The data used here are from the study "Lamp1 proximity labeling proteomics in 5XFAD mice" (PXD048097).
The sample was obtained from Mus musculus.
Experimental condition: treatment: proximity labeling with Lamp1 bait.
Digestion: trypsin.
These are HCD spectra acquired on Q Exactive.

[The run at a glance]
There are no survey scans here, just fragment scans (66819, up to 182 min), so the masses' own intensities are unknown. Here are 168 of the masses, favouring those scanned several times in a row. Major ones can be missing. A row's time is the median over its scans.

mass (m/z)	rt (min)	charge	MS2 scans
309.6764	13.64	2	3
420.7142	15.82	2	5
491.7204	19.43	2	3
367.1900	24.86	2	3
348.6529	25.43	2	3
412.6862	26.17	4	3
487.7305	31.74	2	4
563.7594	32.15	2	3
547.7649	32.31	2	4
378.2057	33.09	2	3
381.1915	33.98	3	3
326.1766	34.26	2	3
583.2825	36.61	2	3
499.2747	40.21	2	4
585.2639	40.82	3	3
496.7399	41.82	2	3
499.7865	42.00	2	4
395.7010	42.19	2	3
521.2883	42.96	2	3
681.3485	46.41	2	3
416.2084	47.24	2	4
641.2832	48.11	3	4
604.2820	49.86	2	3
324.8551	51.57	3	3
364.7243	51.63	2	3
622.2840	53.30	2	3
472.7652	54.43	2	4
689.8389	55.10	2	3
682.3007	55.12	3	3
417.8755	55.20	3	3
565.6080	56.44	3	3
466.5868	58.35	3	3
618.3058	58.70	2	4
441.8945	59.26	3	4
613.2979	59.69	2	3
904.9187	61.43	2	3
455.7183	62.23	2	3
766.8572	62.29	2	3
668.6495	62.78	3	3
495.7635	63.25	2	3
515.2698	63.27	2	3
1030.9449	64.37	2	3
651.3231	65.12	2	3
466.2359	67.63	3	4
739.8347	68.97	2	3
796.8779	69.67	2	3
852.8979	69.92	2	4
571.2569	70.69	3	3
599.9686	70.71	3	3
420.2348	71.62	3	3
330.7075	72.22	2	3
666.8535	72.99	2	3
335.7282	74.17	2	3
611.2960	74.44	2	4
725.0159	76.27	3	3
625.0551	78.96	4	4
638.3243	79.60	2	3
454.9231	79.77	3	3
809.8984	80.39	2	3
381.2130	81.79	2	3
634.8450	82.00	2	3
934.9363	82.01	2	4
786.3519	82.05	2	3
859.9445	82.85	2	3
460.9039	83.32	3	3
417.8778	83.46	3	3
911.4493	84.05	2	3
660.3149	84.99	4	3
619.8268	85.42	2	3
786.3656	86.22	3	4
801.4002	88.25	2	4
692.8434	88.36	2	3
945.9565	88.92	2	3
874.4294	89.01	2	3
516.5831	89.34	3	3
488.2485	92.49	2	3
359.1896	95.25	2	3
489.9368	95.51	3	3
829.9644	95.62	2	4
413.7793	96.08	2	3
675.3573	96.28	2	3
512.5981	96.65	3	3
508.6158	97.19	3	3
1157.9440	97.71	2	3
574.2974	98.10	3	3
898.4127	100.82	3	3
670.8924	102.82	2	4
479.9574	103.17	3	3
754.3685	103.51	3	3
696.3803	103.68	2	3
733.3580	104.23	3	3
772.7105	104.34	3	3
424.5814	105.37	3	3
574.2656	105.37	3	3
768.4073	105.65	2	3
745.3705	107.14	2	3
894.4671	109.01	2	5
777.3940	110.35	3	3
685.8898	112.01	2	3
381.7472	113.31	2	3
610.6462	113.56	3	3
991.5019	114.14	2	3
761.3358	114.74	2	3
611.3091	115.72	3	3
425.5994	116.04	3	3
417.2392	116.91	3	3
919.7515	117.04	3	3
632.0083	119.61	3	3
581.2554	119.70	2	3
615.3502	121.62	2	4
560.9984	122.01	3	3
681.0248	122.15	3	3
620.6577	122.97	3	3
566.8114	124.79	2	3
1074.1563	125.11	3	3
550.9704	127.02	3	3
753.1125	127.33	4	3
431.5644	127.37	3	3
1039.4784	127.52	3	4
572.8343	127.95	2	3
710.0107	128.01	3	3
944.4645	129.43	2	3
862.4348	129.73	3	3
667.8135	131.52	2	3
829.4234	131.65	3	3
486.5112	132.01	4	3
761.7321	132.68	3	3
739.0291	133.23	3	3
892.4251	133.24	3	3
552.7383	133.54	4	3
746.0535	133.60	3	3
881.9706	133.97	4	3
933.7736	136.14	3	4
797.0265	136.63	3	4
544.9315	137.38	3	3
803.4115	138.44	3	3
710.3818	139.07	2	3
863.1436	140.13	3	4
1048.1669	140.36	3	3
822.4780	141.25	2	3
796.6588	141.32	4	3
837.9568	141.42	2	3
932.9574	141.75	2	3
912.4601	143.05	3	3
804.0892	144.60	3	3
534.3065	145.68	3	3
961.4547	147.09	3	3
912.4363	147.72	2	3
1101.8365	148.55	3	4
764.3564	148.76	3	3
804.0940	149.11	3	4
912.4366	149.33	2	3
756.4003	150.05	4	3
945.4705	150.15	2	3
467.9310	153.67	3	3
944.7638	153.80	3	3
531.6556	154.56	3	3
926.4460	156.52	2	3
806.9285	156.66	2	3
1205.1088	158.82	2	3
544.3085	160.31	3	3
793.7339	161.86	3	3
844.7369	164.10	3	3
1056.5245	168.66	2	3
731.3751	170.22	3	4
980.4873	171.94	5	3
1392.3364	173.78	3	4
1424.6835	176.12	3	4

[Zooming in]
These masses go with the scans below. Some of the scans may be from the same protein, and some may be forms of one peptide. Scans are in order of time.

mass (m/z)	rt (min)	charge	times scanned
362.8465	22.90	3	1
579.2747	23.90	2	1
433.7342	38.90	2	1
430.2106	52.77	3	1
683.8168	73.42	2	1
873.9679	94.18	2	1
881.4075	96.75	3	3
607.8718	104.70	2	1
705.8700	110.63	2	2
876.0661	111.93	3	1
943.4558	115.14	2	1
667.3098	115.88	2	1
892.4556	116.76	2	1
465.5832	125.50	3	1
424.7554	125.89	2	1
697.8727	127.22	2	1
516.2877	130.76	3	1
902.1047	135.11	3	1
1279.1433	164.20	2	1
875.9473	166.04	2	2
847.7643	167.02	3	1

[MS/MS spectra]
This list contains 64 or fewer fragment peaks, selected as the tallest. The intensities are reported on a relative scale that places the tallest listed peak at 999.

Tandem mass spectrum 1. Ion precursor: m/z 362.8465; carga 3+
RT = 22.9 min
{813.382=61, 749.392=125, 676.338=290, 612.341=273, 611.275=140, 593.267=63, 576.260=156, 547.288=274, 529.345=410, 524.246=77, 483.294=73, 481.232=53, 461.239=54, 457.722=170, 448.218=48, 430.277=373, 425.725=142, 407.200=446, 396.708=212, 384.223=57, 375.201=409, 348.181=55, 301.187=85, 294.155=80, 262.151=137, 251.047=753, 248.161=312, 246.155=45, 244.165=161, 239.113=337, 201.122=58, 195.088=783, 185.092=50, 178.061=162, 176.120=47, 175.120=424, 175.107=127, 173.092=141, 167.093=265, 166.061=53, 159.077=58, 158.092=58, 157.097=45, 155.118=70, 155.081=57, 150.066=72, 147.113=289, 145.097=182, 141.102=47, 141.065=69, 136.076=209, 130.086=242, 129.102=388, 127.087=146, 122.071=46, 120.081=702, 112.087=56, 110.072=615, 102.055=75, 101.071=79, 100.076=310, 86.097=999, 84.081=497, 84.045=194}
Peak labels:
ion	m/z
Imm-E-H2O	84.045
Imm-K-NH3	84.081
Imm-E	102.055
Imm-H	110.072
y1-H2O	129.102
y1-NH3	130.086
a2	145.097
y1	147.113
b2-H2O	155.081
b2	173.092
y2	244.165
y3	301.187
y7-CH4SO^2	375.201
y4-CH4SO	384.223
y7^2	407.200
y8-CH4SO^2	425.725
y4	448.218
y8^2	457.722
y5-CH4SO	483.294
y5	547.288
y6	676.338
y7-CH4SO	749.392
y7	813.382
First choice: ATTHEVM[Oxidation]GPK - 0.99
Source protein: Clathrin coat assembly protein AP180 (Snap91, Q61548)

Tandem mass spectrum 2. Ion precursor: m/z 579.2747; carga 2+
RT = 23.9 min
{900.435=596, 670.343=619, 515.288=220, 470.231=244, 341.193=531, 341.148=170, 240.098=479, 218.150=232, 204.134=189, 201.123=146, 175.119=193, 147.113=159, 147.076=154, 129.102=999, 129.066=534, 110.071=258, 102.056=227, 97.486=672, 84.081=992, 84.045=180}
Peak labels:
ion	m/z
Imm-E-H2O	84.045
Imm-K-NH3	84.081
a1	102.056
Imm-H	110.071
y1-H2O	129.102
y1	147.113
int SI	201.123
y2	204.134
b2-H2O	240.098
b3-H2O	341.148
y3	341.193
y4	470.231
y6	670.343
y8	900.435
First choice: EQTESIEHGK - 0.99
Source protein: Protein piccolo (Pclo, Q9QYX7)

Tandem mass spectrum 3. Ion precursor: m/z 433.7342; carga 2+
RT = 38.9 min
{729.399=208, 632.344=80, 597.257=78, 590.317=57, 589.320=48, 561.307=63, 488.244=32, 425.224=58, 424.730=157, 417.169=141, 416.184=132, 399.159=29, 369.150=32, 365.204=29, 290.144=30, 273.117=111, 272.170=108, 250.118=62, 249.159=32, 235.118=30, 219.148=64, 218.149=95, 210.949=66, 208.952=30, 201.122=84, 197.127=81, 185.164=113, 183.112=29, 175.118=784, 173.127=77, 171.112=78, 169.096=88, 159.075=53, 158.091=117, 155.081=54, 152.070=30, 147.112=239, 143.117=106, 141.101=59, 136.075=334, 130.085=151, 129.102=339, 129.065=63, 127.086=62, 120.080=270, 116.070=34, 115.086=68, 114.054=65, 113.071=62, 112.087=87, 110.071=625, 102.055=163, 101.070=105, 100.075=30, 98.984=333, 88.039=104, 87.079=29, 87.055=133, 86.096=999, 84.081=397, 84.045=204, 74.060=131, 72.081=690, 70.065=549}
Peak labels:
ion	m/z
Imm-P	70.065
Imm-V	72.081
Imm-T	74.060
Imm-H	110.071
Imm-R-NH3	112.087
y1-NH3	158.091
y1	175.118
b2	235.118
y6^2	365.204
precursor-H2O^2	424.730
precursor-NH3^2	425.224
y4	561.307
y5	632.344
y6	729.399
First choice: HPAVWTR - 0.95
Source protein: F-box only protein 41 (Fbxo41, Q6NS60)

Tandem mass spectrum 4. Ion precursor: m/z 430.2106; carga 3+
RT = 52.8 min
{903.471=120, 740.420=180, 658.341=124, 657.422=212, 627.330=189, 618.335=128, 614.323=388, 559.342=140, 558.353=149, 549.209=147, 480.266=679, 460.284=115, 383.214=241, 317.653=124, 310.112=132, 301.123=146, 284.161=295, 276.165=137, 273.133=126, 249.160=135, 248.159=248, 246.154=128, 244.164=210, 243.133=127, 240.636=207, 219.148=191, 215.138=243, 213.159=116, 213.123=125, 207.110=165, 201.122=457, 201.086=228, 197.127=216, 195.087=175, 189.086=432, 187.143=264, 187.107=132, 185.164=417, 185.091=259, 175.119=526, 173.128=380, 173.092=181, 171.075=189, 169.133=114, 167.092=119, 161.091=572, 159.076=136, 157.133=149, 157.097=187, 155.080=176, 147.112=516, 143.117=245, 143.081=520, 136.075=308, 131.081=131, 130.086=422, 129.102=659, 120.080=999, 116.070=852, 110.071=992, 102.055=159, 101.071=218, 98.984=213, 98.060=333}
Peak labels:
ion	m/z
Imm-H	110.071
Imm-F	120.080
Imm-Y	136.075
y1	175.119
b2-CH4SO	185.091
y4^2	240.636
y2	246.154
y3	383.214
y4	480.266
b4	549.209
y5	627.330
y6	740.420
y7	903.471
First choice: TM[Oxidation]HYIFPHAR - 0.90
Source protein: Protein piccolo (Pclo, Q9QYX7)

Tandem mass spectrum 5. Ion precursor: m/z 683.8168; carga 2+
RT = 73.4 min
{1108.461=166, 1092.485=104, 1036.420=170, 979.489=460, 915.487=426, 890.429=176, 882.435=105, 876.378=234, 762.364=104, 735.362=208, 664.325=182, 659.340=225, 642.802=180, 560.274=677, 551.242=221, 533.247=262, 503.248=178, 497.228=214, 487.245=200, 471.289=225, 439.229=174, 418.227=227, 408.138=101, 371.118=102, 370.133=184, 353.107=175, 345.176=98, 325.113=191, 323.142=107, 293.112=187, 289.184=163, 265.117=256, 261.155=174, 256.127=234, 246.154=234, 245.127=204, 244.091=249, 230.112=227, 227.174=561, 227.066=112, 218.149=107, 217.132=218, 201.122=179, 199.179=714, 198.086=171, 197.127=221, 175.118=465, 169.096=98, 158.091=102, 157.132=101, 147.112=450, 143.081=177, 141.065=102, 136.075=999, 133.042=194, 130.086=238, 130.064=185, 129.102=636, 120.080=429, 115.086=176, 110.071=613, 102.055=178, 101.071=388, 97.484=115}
Peak labels:
ion	m/z
a1	101.071
Imm-E	102.055
Imm-F	120.080
y1-H2O	129.102
y1-NH3	130.086
y1	147.112
b2-NH3	227.066
b2	244.091
b4-H2O	370.133
b4-NH3	371.118
y4-CH4SO	487.245
y4	551.242
y5	664.325
y6	735.362
y7	882.435
y8-CH4SO	915.487
y8	979.489
First choice: QDGSPFAIEQM[Oxidation]K - 0.99
Source protein: 3-hydroxyisobutyryl-CoA hydrolase, mitochondrial (Hibch, Q8QZS1)

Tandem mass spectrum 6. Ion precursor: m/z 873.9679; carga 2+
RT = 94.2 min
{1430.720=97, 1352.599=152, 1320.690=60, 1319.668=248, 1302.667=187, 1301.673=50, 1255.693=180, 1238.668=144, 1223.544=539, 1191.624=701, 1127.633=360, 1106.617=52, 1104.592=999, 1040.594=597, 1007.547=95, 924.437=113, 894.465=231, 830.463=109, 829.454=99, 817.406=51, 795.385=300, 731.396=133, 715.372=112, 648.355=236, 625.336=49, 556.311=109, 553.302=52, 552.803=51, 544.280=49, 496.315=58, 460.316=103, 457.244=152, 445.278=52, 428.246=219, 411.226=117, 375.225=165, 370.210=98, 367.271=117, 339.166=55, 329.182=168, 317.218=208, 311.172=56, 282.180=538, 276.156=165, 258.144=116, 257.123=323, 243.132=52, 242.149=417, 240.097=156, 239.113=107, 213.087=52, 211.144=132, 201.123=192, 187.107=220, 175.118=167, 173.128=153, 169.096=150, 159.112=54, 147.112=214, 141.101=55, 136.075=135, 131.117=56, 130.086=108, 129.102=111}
Peak labels:
ion	m/z
y1-H2O	129.102
y1-NH3	130.086
y1	147.112
a2	159.112
b2-H2O	169.096
int SL-CO	173.128
b2	187.107
int SL	201.123
int PL	211.144
int LQ	242.149
int QQ	257.123
y2-H2O	258.144
y2	276.156
b3-H2O	282.180
int SLQ-H2O	311.172
int SLQ	329.182
int LQQ	370.210
y3	375.225
b4-NH3	411.226
b4	428.246
int PLVM[Oxidation]	457.244
y10-NH3^2	544.280
y10^2	552.803
y10^2 iso1	553.302
b5	556.311
b6-H2O	625.336
y6	648.355
y13-H2O^2	715.372
y7-CH4SO	731.396
y7	795.385
y8-CH4SO	830.463
y8	894.465
y9	1007.547
y10-CH4SO	1040.594
y10	1104.592
y11-CH4SO	1127.633
y11	1191.624
y12-CH4SO	1255.693
y12-H2O	1301.673
y12-NH3	1302.667
y12	1319.668
y13-NH3	1430.720
First choice: VSLQQSPLVM[Oxidation]SSVVEK - 0.99
Source protein: Protein piccolo (Pclo, Q9QYX7)

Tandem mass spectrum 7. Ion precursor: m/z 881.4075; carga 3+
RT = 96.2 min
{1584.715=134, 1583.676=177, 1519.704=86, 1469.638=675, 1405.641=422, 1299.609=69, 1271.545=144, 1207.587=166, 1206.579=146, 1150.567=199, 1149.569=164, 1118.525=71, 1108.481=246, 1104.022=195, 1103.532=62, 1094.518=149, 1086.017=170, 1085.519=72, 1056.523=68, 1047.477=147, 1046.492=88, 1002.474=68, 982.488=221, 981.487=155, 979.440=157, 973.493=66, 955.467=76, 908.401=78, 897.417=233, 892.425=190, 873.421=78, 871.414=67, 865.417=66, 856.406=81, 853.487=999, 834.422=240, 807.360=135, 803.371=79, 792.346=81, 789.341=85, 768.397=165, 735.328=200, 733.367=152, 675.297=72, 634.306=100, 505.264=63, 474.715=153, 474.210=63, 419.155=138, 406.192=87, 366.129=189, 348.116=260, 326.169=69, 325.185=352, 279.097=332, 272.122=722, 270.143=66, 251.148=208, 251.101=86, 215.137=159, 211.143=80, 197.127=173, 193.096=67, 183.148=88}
Peak labels:
ion	m/z
b3	272.122
int PIN	325.185
int DPI	326.169
y12^2	735.328
y13^2	792.346
y6	807.360
y15-CH4SO^2	865.417
y15^2	897.417
y7	908.401
y8	979.440
y9	1108.481
y10	1271.545
y12-CH4SO	1405.641
y12	1469.638
y13	1583.676
First choice: AAEIGYEDPINPTYEATNAM[Oxidation]YHR - 0.85
Source protein: Proline dehydrogenase 1, mitochondrial (Prodh, Q9WU79)

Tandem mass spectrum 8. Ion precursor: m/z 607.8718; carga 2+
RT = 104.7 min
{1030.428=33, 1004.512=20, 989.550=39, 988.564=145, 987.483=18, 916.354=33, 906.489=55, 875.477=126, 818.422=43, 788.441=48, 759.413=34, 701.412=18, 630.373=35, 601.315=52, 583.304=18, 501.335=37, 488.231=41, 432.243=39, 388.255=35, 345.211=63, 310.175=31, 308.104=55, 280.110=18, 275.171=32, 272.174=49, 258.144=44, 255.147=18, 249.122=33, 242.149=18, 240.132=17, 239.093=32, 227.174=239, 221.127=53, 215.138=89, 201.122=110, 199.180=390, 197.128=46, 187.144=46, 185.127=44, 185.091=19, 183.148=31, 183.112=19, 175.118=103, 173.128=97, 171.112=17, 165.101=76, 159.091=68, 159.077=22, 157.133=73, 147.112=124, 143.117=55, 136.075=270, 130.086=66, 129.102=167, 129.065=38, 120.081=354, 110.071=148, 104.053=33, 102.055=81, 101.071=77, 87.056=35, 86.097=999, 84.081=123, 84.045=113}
Peak labels:
ion	m/z
Imm-E-H2O	84.045
Imm-K-NH3	84.081
Imm-L/I	86.097
Imm-Q	101.071
Imm-E	102.055
y1-H2O	129.102
y1-NH3	130.086
y1	147.112
int SA	159.077
int IS-CO	173.128
int IS-H2O	183.112
a2	199.180
int IS	201.122
b2	227.174
int LQ	242.149
y2-NH3	258.144
y2	275.171
y3	388.255
y4	501.335
y5	630.373
y6	701.412
y7	788.441
y8	875.477
y9	988.564
First choice: IIISSAELLQK - 0.99
Source protein: RAS guanyl-releasing protein 1 (Rasgrp1, Q9Z1S3)

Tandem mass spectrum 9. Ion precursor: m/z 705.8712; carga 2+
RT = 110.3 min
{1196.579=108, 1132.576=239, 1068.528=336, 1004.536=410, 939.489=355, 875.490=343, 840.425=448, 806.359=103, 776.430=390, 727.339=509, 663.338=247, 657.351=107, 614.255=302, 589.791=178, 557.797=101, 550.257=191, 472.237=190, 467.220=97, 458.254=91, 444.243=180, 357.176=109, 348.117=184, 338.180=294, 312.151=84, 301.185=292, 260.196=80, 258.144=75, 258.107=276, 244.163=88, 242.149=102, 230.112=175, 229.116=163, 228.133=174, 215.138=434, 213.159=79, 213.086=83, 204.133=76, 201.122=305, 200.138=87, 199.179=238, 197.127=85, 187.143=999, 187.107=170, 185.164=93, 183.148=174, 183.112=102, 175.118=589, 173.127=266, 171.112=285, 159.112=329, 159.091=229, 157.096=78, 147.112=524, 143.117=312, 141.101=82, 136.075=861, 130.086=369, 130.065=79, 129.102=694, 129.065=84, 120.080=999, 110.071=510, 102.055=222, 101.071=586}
Peak labels:
ion	m/z
Imm-Q	101.071
Imm-E	102.055
Imm-Y	136.075
y1	175.118
a2	187.143
b2-H2O	197.127
b2	215.138
y2	338.180
int QEV	357.176
a4	444.243
y3	467.220
b4	472.237
y4-CH4SO	550.257
y9-H2O^2	589.791
y4	614.255
y5-CH4SO	663.338
y5	727.339
y6	840.425
y7-CH4SO	875.490
y7	939.489
y8-CH4SO	1004.536
y8	1068.528
y9	1196.579
First choice: TLQEVLIM[Oxidation]EYR - 0.99
Source protein: 3-hydroxyisobutyryl-CoA hydrolase, mitochondrial (Hibch, Q8QZS1)

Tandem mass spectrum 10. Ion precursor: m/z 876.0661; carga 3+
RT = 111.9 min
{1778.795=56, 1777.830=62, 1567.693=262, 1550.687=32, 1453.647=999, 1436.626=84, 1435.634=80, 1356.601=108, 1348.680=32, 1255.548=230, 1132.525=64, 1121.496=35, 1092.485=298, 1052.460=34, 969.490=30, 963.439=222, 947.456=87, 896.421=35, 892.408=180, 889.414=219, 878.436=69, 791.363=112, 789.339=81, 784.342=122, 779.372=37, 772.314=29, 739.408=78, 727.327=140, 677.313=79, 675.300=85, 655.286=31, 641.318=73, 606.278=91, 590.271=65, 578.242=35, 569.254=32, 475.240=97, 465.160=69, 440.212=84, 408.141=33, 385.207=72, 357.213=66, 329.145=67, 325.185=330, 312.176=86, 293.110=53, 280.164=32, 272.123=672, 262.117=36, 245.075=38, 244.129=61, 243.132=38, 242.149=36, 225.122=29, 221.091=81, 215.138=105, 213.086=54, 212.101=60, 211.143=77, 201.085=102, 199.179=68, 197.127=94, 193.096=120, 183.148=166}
Relative to scan 7, this peptide measures about 16.02 Da lighter. The peaks in common include that scan's b3. Moved by the same mass, divided by the ion's charge: that scan's y10 to 1255.548, y12^2 to 727.327, y13^2 to 784.342, y15^2 to 889.414.
Peak labels:
ion	m/z
int PI-CO	183.148
int GY-CO	193.096
int AE	201.085
int PI	211.143
int NP	212.101
int DP	213.086
int EI-CO	215.138
int GY	221.091
int EI-H2O	225.122
int EI	243.132
a3	244.129
int ED	245.075
b3	272.123
int YE	293.110
y2	312.176
int PIN	325.185
a4	357.213
b4	385.207
int YED	408.141
int DPIN	440.212
int GYED	465.160
y3	475.240
y4	606.278
y5	677.313
y12^2	727.327
y13^2	784.342
y6	791.363
y15^2	889.414
y7	892.408
y8	963.439
y9	1092.485
y19^2	1121.496
y10	1255.548
y11	1356.601
y12-H2O	1435.634
y12-NH3	1436.626
y12	1453.647
y13	1567.693
y15	1777.830
First choice: AAEIGYEDPINPTYEATNAMYHR - 0.99
Source protein: Proline dehydrogenase 1, mitochondrial (Prodh, Q9WU79)

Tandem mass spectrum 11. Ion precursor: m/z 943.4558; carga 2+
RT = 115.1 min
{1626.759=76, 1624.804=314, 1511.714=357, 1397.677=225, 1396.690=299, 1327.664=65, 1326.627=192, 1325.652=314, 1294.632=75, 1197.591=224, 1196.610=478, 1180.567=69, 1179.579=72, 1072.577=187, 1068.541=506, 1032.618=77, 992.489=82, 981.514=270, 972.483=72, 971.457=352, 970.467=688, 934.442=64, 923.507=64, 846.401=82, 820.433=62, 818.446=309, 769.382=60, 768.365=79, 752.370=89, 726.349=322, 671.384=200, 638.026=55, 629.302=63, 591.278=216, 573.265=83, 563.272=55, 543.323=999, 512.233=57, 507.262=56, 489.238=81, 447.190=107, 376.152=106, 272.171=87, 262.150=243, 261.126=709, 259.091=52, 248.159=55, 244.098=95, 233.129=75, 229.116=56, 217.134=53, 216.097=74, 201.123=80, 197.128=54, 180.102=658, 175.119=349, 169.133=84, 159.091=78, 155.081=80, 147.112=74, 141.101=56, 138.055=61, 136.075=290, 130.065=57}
Peak labels:
ion	m/z
Imm-Y	136.075
y1	175.119
b2-CH4SO	197.128
int IS	201.123
int QS	216.097
int ID	229.116
a2	233.129
b2	261.126
y2	262.150
int M[Oxidation]ID	376.152
int M[Oxidation]IDA	447.190
b4	489.238
y5	543.323
y6	671.384
y7	818.446
precursor-NH3^2	934.442
y8	981.514
y9	1068.541
y10-NH3	1179.579
y10	1196.610
y11	1325.652
y12	1396.690
y13	1511.714
y14	1624.804
First choice: LM[Oxidation]IDAEQSYFQPAISR with an M+1 precursor - 0.90
Source protein: Proline dehydrogenase 1, mitochondrial (Prodh, Q9WU79)

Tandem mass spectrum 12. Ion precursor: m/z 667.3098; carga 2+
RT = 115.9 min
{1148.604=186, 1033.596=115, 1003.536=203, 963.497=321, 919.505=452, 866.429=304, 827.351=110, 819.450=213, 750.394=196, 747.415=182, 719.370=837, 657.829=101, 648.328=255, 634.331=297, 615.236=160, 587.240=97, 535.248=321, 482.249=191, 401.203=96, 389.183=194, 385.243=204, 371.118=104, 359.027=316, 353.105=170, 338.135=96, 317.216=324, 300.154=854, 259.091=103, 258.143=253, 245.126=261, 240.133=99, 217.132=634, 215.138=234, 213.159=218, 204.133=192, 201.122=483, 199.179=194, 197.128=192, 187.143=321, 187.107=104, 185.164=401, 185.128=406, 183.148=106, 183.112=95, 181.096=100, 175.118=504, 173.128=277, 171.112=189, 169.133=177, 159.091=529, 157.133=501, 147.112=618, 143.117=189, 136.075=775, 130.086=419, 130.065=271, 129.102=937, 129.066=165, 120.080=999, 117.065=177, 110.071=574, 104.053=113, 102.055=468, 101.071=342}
Peak labels:
ion	m/z
Imm-Q	101.071
Imm-E	102.055
Imm-M	104.053
Imm-F	120.080
y1-H2O	129.102
y1-NH3	130.086
y1	147.112
b4-H2O	353.105
b4	371.118
y3-NH3	389.183
y8^2	482.249
y4	535.248
a6	587.240
b6	615.236
y5	648.328
y6	719.370
y7	866.429
y8	963.497
First choice: [Gln->pyro-Glu]-QDGSPFAIEQMK - 0.99
Source protein: 3-hydroxyisobutyryl-CoA hydrolase, mitochondrial (Hibch, Q8QZS1)

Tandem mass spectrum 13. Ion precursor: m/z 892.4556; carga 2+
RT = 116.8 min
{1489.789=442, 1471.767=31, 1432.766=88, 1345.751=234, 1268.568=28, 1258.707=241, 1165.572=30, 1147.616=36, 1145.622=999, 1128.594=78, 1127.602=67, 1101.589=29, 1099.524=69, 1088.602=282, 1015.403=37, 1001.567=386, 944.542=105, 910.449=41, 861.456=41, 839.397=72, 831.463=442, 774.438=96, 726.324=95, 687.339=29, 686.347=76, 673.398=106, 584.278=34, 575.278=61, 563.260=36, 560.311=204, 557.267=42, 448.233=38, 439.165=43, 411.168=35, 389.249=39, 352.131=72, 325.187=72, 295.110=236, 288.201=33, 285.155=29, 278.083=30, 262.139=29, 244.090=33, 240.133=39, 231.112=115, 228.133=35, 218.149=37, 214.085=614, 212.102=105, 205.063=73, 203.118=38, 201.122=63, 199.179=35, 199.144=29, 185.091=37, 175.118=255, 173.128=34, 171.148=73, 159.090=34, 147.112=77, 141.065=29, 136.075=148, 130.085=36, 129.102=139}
Peak labels:
ion	m/z
int SL-CO	173.128
y1	175.118
int SL	201.122
int M[Oxidation]G	205.063
int GLG	228.133
b2-CH4SO	231.112
int LGN	285.155
y2	288.201
b2	295.110
b3	352.131
y3	389.249
a4	411.168
b4	439.165
y5	560.311
b6-CH4SO	575.278
y6	673.398
y7	774.438
y8	831.463
y9	944.542
y10	1001.567
y11	1088.602
y12-H2O	1127.602
y12-NH3	1128.594
y12	1145.622
y13	1258.707
y15	1432.766
y16-H2O	1471.767
y16	1489.789
First choice: FM[Oxidation]GSSLGSGLGTLGNTIR - 0.99
Source protein: Protein piccolo (Pclo, Q9QYX7)

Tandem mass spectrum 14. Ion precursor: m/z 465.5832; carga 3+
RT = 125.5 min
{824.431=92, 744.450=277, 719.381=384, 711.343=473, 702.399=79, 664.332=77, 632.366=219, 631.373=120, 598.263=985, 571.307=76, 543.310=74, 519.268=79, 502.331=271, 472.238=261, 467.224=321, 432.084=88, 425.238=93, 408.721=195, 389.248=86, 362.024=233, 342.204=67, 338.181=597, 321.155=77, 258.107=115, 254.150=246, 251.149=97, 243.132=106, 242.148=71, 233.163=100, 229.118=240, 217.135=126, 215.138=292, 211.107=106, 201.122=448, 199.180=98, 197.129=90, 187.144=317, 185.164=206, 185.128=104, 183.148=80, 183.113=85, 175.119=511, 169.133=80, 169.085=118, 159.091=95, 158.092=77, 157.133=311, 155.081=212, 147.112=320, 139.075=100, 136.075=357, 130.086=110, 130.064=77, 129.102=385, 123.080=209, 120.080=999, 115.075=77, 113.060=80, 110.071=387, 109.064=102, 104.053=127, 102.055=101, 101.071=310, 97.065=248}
Against scan 9, this peptide measures about 16.00 Da lighter. Recurring here: scan 9's b2, b4, y1, y2 and y3. Shifted by that mass: that scan's y4 to 598.263, y5 to 711.343, y6 to 824.431.
Peak labels:
ion	m/z
Imm-Q	101.071
Imm-E	102.055
Imm-M	104.053
Imm-Y	136.075
y1-NH3	158.092
y1	175.119
a2	187.144
b2-H2O	197.129
b2	215.138
y2-NH3	321.155
y2	338.181
y3	467.224
b4	472.238
a5	543.310
b5	571.307
y4	598.263
y5	711.343
y6	824.431
First choice: TLQEVLIMEYR - 0.99
Source protein: 3-hydroxyisobutyryl-CoA hydrolase, mitochondrial (Hibch, Q8QZS1)

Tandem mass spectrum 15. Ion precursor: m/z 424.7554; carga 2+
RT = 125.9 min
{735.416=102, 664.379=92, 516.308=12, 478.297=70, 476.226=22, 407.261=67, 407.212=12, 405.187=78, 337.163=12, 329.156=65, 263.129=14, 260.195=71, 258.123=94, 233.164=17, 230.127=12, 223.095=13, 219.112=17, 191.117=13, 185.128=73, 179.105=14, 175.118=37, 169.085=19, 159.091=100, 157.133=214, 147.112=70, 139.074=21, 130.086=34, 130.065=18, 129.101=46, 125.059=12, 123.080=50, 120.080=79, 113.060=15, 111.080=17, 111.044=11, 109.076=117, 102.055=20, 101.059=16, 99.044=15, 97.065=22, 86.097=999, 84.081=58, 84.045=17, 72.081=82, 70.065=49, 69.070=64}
Peak labels:
ion	m/z
Imm-K-NH3	84.081
Imm-L/I	86.097
Imm-F	120.080
y1-H2O	129.101
y1-NH3	130.086
y1	147.112
a2	157.133
Imm-W	159.091
b2	185.128
int AF-CO	191.117
int AF	219.112
int AW-CO	230.127
int AW	258.123
y2	260.195
int AWA	329.156
int WAF	405.187
y3	407.261
int AWAF	476.226
y4	478.297
y5	664.379
y6	735.416
First choice: IAWAFLK - 0.99
Source protein: Jouberin (Ahi1, Q8K3E5)

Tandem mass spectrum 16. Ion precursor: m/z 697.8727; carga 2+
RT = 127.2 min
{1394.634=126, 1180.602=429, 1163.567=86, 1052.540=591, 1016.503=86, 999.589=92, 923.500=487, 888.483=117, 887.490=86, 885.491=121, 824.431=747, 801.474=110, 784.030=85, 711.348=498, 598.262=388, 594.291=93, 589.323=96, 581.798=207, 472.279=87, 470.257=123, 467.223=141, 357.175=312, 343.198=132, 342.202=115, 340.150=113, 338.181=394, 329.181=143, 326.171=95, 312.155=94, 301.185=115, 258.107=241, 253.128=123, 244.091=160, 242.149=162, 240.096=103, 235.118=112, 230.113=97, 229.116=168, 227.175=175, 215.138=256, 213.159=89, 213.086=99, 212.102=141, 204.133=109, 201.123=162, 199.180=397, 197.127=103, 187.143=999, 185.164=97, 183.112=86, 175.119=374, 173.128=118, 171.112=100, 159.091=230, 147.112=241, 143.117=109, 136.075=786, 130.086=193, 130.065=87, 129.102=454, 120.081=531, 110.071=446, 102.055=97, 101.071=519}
Same neutral mass as scan 14, at another charge, but 2 min later. The peaks in common include that scan's b2, y1, y2, y3, y4, y5 and y6.
Peak labels:
ion	m/z
Imm-Q	101.071
Imm-E	102.055
Imm-Y	136.075
y1	175.119
int VL-CO	185.164
a2	187.143
b2-H2O	197.127
int LI-CO	199.180
int EV-CO	201.123
int VL	213.159
b2	215.138
int LI	227.175
int EV	229.116
int QE-CO	230.113
int QE-H2O	240.096
int LQ	242.149
int QE	258.107
b3-NH3	326.171
y2	338.181
int EVL	342.202
b3	343.198
int QEV	357.175
y3	467.223
int LQEV	470.257
y9-H2O^2	581.798
y4	598.262
y5	711.348
y6	824.431
y7	923.500
y8	1052.540
y9-NH3	1163.567
y9	1180.602
First choice: TLQEVLIMEYR - 0.99
Source protein: 3-hydroxyisobutyryl-CoA hydrolase, mitochondrial (Hibch, Q8QZS1)

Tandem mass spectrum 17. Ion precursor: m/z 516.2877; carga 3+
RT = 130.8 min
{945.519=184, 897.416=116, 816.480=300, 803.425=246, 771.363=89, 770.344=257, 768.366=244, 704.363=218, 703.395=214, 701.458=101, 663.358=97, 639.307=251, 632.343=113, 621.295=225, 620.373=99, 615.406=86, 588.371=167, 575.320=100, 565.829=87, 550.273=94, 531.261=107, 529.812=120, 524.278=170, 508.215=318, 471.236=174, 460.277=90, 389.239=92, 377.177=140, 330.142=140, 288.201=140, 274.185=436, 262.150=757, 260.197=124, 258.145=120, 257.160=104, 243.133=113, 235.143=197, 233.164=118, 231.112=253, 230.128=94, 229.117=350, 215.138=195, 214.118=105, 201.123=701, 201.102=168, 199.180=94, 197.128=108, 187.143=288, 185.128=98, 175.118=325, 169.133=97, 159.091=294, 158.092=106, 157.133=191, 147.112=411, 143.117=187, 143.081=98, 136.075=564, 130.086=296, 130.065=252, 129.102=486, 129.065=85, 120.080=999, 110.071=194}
Peak labels:
ion	m/z
Imm-F	120.080
y1-H2O	129.102
y1-NH3	130.086
y1	147.112
int AAA	214.118
y2	260.197
b3-NH3	330.142
y4	460.277
b5-H2O	471.236
y9^2	529.812
y5	588.371
y6	701.458
y7	816.480
y8	945.519
First choice: QFAAALEDLKEAIK - 0.99
Source protein: Protein TANC2 (Tanc2, A2A690)

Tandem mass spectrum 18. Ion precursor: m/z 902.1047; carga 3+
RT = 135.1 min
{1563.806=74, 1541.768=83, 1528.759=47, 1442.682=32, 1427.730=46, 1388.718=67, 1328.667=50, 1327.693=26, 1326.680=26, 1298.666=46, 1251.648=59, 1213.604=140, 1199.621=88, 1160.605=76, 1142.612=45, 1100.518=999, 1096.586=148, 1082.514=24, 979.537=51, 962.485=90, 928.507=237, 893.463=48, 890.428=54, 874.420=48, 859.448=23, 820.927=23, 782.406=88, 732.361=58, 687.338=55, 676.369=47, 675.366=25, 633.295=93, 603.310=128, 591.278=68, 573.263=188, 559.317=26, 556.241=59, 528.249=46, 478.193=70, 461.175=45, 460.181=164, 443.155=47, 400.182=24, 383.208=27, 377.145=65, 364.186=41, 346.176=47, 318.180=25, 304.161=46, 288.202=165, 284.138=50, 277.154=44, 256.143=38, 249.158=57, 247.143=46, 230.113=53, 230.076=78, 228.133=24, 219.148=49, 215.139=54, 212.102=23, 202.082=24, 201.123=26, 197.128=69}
Peak labels:
ion	m/z
b4-H2O	400.182
y5	559.317
y16^2	820.927
y18^2	962.485
y10	1096.586
y13	1427.730
y15	1541.768
First choice: STQTESFPWVGGETTPGHFVLSSPR - 0.90
Source protein: RAS guanyl-releasing protein 1 (Rasgrp1, Q9Z1S3)

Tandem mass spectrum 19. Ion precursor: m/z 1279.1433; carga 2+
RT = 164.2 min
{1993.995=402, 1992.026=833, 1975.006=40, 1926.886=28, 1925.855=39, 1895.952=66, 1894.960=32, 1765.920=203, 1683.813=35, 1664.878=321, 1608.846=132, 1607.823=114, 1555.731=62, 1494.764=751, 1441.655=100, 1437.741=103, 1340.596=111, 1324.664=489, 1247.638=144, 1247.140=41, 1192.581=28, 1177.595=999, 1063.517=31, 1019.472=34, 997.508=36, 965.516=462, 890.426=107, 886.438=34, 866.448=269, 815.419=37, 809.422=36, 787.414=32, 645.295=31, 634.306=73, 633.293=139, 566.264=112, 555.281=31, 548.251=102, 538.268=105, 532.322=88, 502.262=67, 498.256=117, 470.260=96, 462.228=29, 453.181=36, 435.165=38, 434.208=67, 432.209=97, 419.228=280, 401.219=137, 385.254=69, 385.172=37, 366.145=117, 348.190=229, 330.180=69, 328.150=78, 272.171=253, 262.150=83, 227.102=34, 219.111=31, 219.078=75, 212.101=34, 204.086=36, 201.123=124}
Peak labels:
ion	m/z
b2	201.123
int AM[Oxidation]	219.078
int FA	219.111
int PE	227.102
y2	272.171
int PET	328.150
b3-H2O	330.180
b3	348.190
int FAM[Oxidation]	366.145
int PETG	385.172
y3	385.254
b4-H2O	401.219
b4	419.228
int PETGI	498.256
b5-CH4SO	502.262
y4	532.322
a5	538.268
b5-H2O	548.251
b5	566.264
y7	809.422
y8	866.448
y9	965.516
b10	1063.517
y11	1177.595
precursor-CH4SO^2	1247.140
y12	1324.664
y13	1437.741
y14	1494.764
y16	1664.878
y17	1765.920
y18	1894.960
y18 iso1	1895.952
y19	1992.026
First choice: SLFAM[Oxidation]PETGIGLFPDVGGGYFLPR - 0.99
Source protein: 3-hydroxyisobutyryl-CoA hydrolase, mitochondrial (Hibch, Q8QZS1)

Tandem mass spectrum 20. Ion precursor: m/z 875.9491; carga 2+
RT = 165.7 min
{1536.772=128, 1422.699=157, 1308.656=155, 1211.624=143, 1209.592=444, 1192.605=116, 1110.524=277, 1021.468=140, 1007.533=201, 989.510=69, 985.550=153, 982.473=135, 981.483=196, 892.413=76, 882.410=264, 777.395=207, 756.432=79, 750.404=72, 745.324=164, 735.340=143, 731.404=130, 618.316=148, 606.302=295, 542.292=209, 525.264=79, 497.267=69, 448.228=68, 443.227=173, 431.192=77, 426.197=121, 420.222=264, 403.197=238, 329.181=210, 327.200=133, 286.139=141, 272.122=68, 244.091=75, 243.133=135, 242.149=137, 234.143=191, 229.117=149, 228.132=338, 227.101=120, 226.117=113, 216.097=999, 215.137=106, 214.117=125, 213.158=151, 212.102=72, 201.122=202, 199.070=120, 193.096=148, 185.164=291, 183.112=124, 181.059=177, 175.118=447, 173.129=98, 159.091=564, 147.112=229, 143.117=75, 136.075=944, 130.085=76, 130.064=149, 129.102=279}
Peak labels:
ion	m/z
y1-H2O	129.102
y1-NH3	130.085
y1	147.112
Imm-W	159.091
b2-NH3	199.070
int VE-CO	201.122
int NV	214.117
b2	216.097
int LN	228.132
int VE	229.117
y2	234.143
int QL	242.149
int LNV	327.200
b3	329.181
y3-NH3	403.197
y3	420.222
b4-NH3	426.197
b4	443.227
b5-NH3	525.264
b5	542.292
y4	606.302
y5	735.340
y6	882.410
y7	981.483
y8	1110.524
y9	1209.592
y10	1308.656
y11	1422.699
First choice: SQLNVVEVFEWWSK - 0.90
Source protein: Jouberin (Ahi1, Q8K3E5)

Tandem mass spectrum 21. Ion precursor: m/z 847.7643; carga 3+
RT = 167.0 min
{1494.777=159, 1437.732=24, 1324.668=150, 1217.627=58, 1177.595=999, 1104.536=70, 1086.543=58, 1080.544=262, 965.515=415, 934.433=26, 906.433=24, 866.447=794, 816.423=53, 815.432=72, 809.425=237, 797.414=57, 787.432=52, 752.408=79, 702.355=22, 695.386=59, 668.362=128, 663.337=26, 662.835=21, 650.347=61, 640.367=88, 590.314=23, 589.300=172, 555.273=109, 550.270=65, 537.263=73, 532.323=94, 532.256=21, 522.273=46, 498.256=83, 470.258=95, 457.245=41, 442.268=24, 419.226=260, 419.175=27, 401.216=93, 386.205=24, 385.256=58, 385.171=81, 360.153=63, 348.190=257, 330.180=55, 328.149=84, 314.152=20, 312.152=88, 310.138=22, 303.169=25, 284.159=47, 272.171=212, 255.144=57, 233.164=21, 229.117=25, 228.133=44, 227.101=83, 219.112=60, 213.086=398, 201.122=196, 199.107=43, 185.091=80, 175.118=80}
Against scan 19, this peptide measures about 16.00 Da lighter. Shared peaks include that scan's y4, y7, y8, y9, y11, y12, y13 and y14. Moved by the same mass: scan 19's b5 to 550.270.
Peak labels:
ion	m/z
y1	175.118
int PD-CO	185.091
int PE-CO	199.107
b2	201.122
int PD	213.086
int FA	219.112
int PE	227.101
int GIG	228.133
y2-NH3	255.144
y2	272.171
int PET-H2O	310.138
int PDV	312.152
int PET	328.149
b3-H2O	330.180
b3	348.190
int FPD	360.153
int PETG	385.171
y3	385.256
b4-H2O	401.216
b4	419.226
int PETGI	498.256
a5	522.273
b5-H2O	532.256
y4	532.323
b5	550.270
int PETGIG	555.273
y11^2	589.300
y12^2	662.835
y12^2 iso1	663.337
y5	695.386
y6	752.408
y7	809.425
y8	866.447
a9	906.433
b9	934.433
y9	965.515
y10	1080.544
b11-H2O	1086.543
b11	1104.536
y11	1177.595
b12	1217.627
y12	1324.668
y13	1437.732
y14	1494.777
First choice: SLFAMPETGIGLFPDVGGGYFLPR - 0.99
Source protein: 3-hydroxyisobutyryl-CoA hydrolase, mitochondrial (Hibch, Q8QZS1)

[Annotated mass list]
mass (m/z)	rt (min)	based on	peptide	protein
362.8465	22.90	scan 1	ATTHEVM[Oxidation]GPK	Snap91
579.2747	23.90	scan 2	EQTESIEHGK	Pclo
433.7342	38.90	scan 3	HPAVWTR	Fbxo41
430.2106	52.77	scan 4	TM[Oxidation]HYIFPHAR	Pclo
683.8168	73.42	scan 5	QDGSPFAIEQM[Oxidation]K	Hibch
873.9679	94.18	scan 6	VSLQQSPLVM[Oxidation]SSVVEK	Pclo
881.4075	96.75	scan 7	AAEIGYEDPINPTYEATNAM[Oxidation]YHR	Prodh
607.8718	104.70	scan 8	IIISSAELLQK	Rasgrp1
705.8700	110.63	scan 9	TLQEVLIM[Oxidation]EYR	Hibch
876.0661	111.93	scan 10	AAEIGYEDPINPTYEATNAMYHR	Prodh
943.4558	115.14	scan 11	LM[Oxidation]IDAEQSYFQPAISR with an M+1 precursor	Prodh
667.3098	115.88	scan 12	[Gln->pyro-Glu]-QDGSPFAIEQMK	Hibch
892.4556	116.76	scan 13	FM[Oxidation]GSSLGSGLGTLGNTIR	Pclo
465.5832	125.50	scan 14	TLQEVLIMEYR	Hibch
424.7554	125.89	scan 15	IAWAFLK	Ahi1
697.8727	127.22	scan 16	TLQEVLIMEYR	Hibch
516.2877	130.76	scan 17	QFAAALEDLKEAIK	Tanc2
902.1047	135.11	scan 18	STQTESFPWVGGETTPGHFVLSSPR	Rasgrp1
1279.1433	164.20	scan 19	SLFAM[Oxidation]PETGIGLFPDVGGGYFLPR	Hibch
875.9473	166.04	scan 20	SQLNVVEVFEWWSK	Ahi1
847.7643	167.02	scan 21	SLFAMPETGIGLFPDVGGGYFLPR	Hibch

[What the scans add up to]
- Scans 2, 4, 6 and 13: 4 peptides of Protein piccolo (Pclo, Q9QYX7). These scans cover residues 4183-4200, 4415-4424, 4559-4574 and 4755-4764 of its 5068 residues.
- Scans 5, 9, 12, 14, 16, 19 and 21: 3 peptides of 3-hydroxyisobutyryl-CoA hydrolase, mitochondrial (Hibch, Q8QZS1). These scans cover residues 162-185, 285-296 and 320-330 of its 385 residues.
- Scans 7, 10 and 11: 2 peptides of Proline dehydrogenase 1, mitochondrial (Prodh, Q9WU79). These scans cover residues 376-391 and 453-475 of its 599 residues.
- Scans 8 and 18: 2 peptides of RAS guanyl-releasing protein 1 (Rasgrp1, Q9Z1S3). These scans cover residues 95-105 and 672-696 of its 795 residues.
- Scans 15 and 20: 2 peptides of Jouberin (Ahi1, Q8K3E5). These scans cover residues 324-330 and 357-370 of its 1047 residues.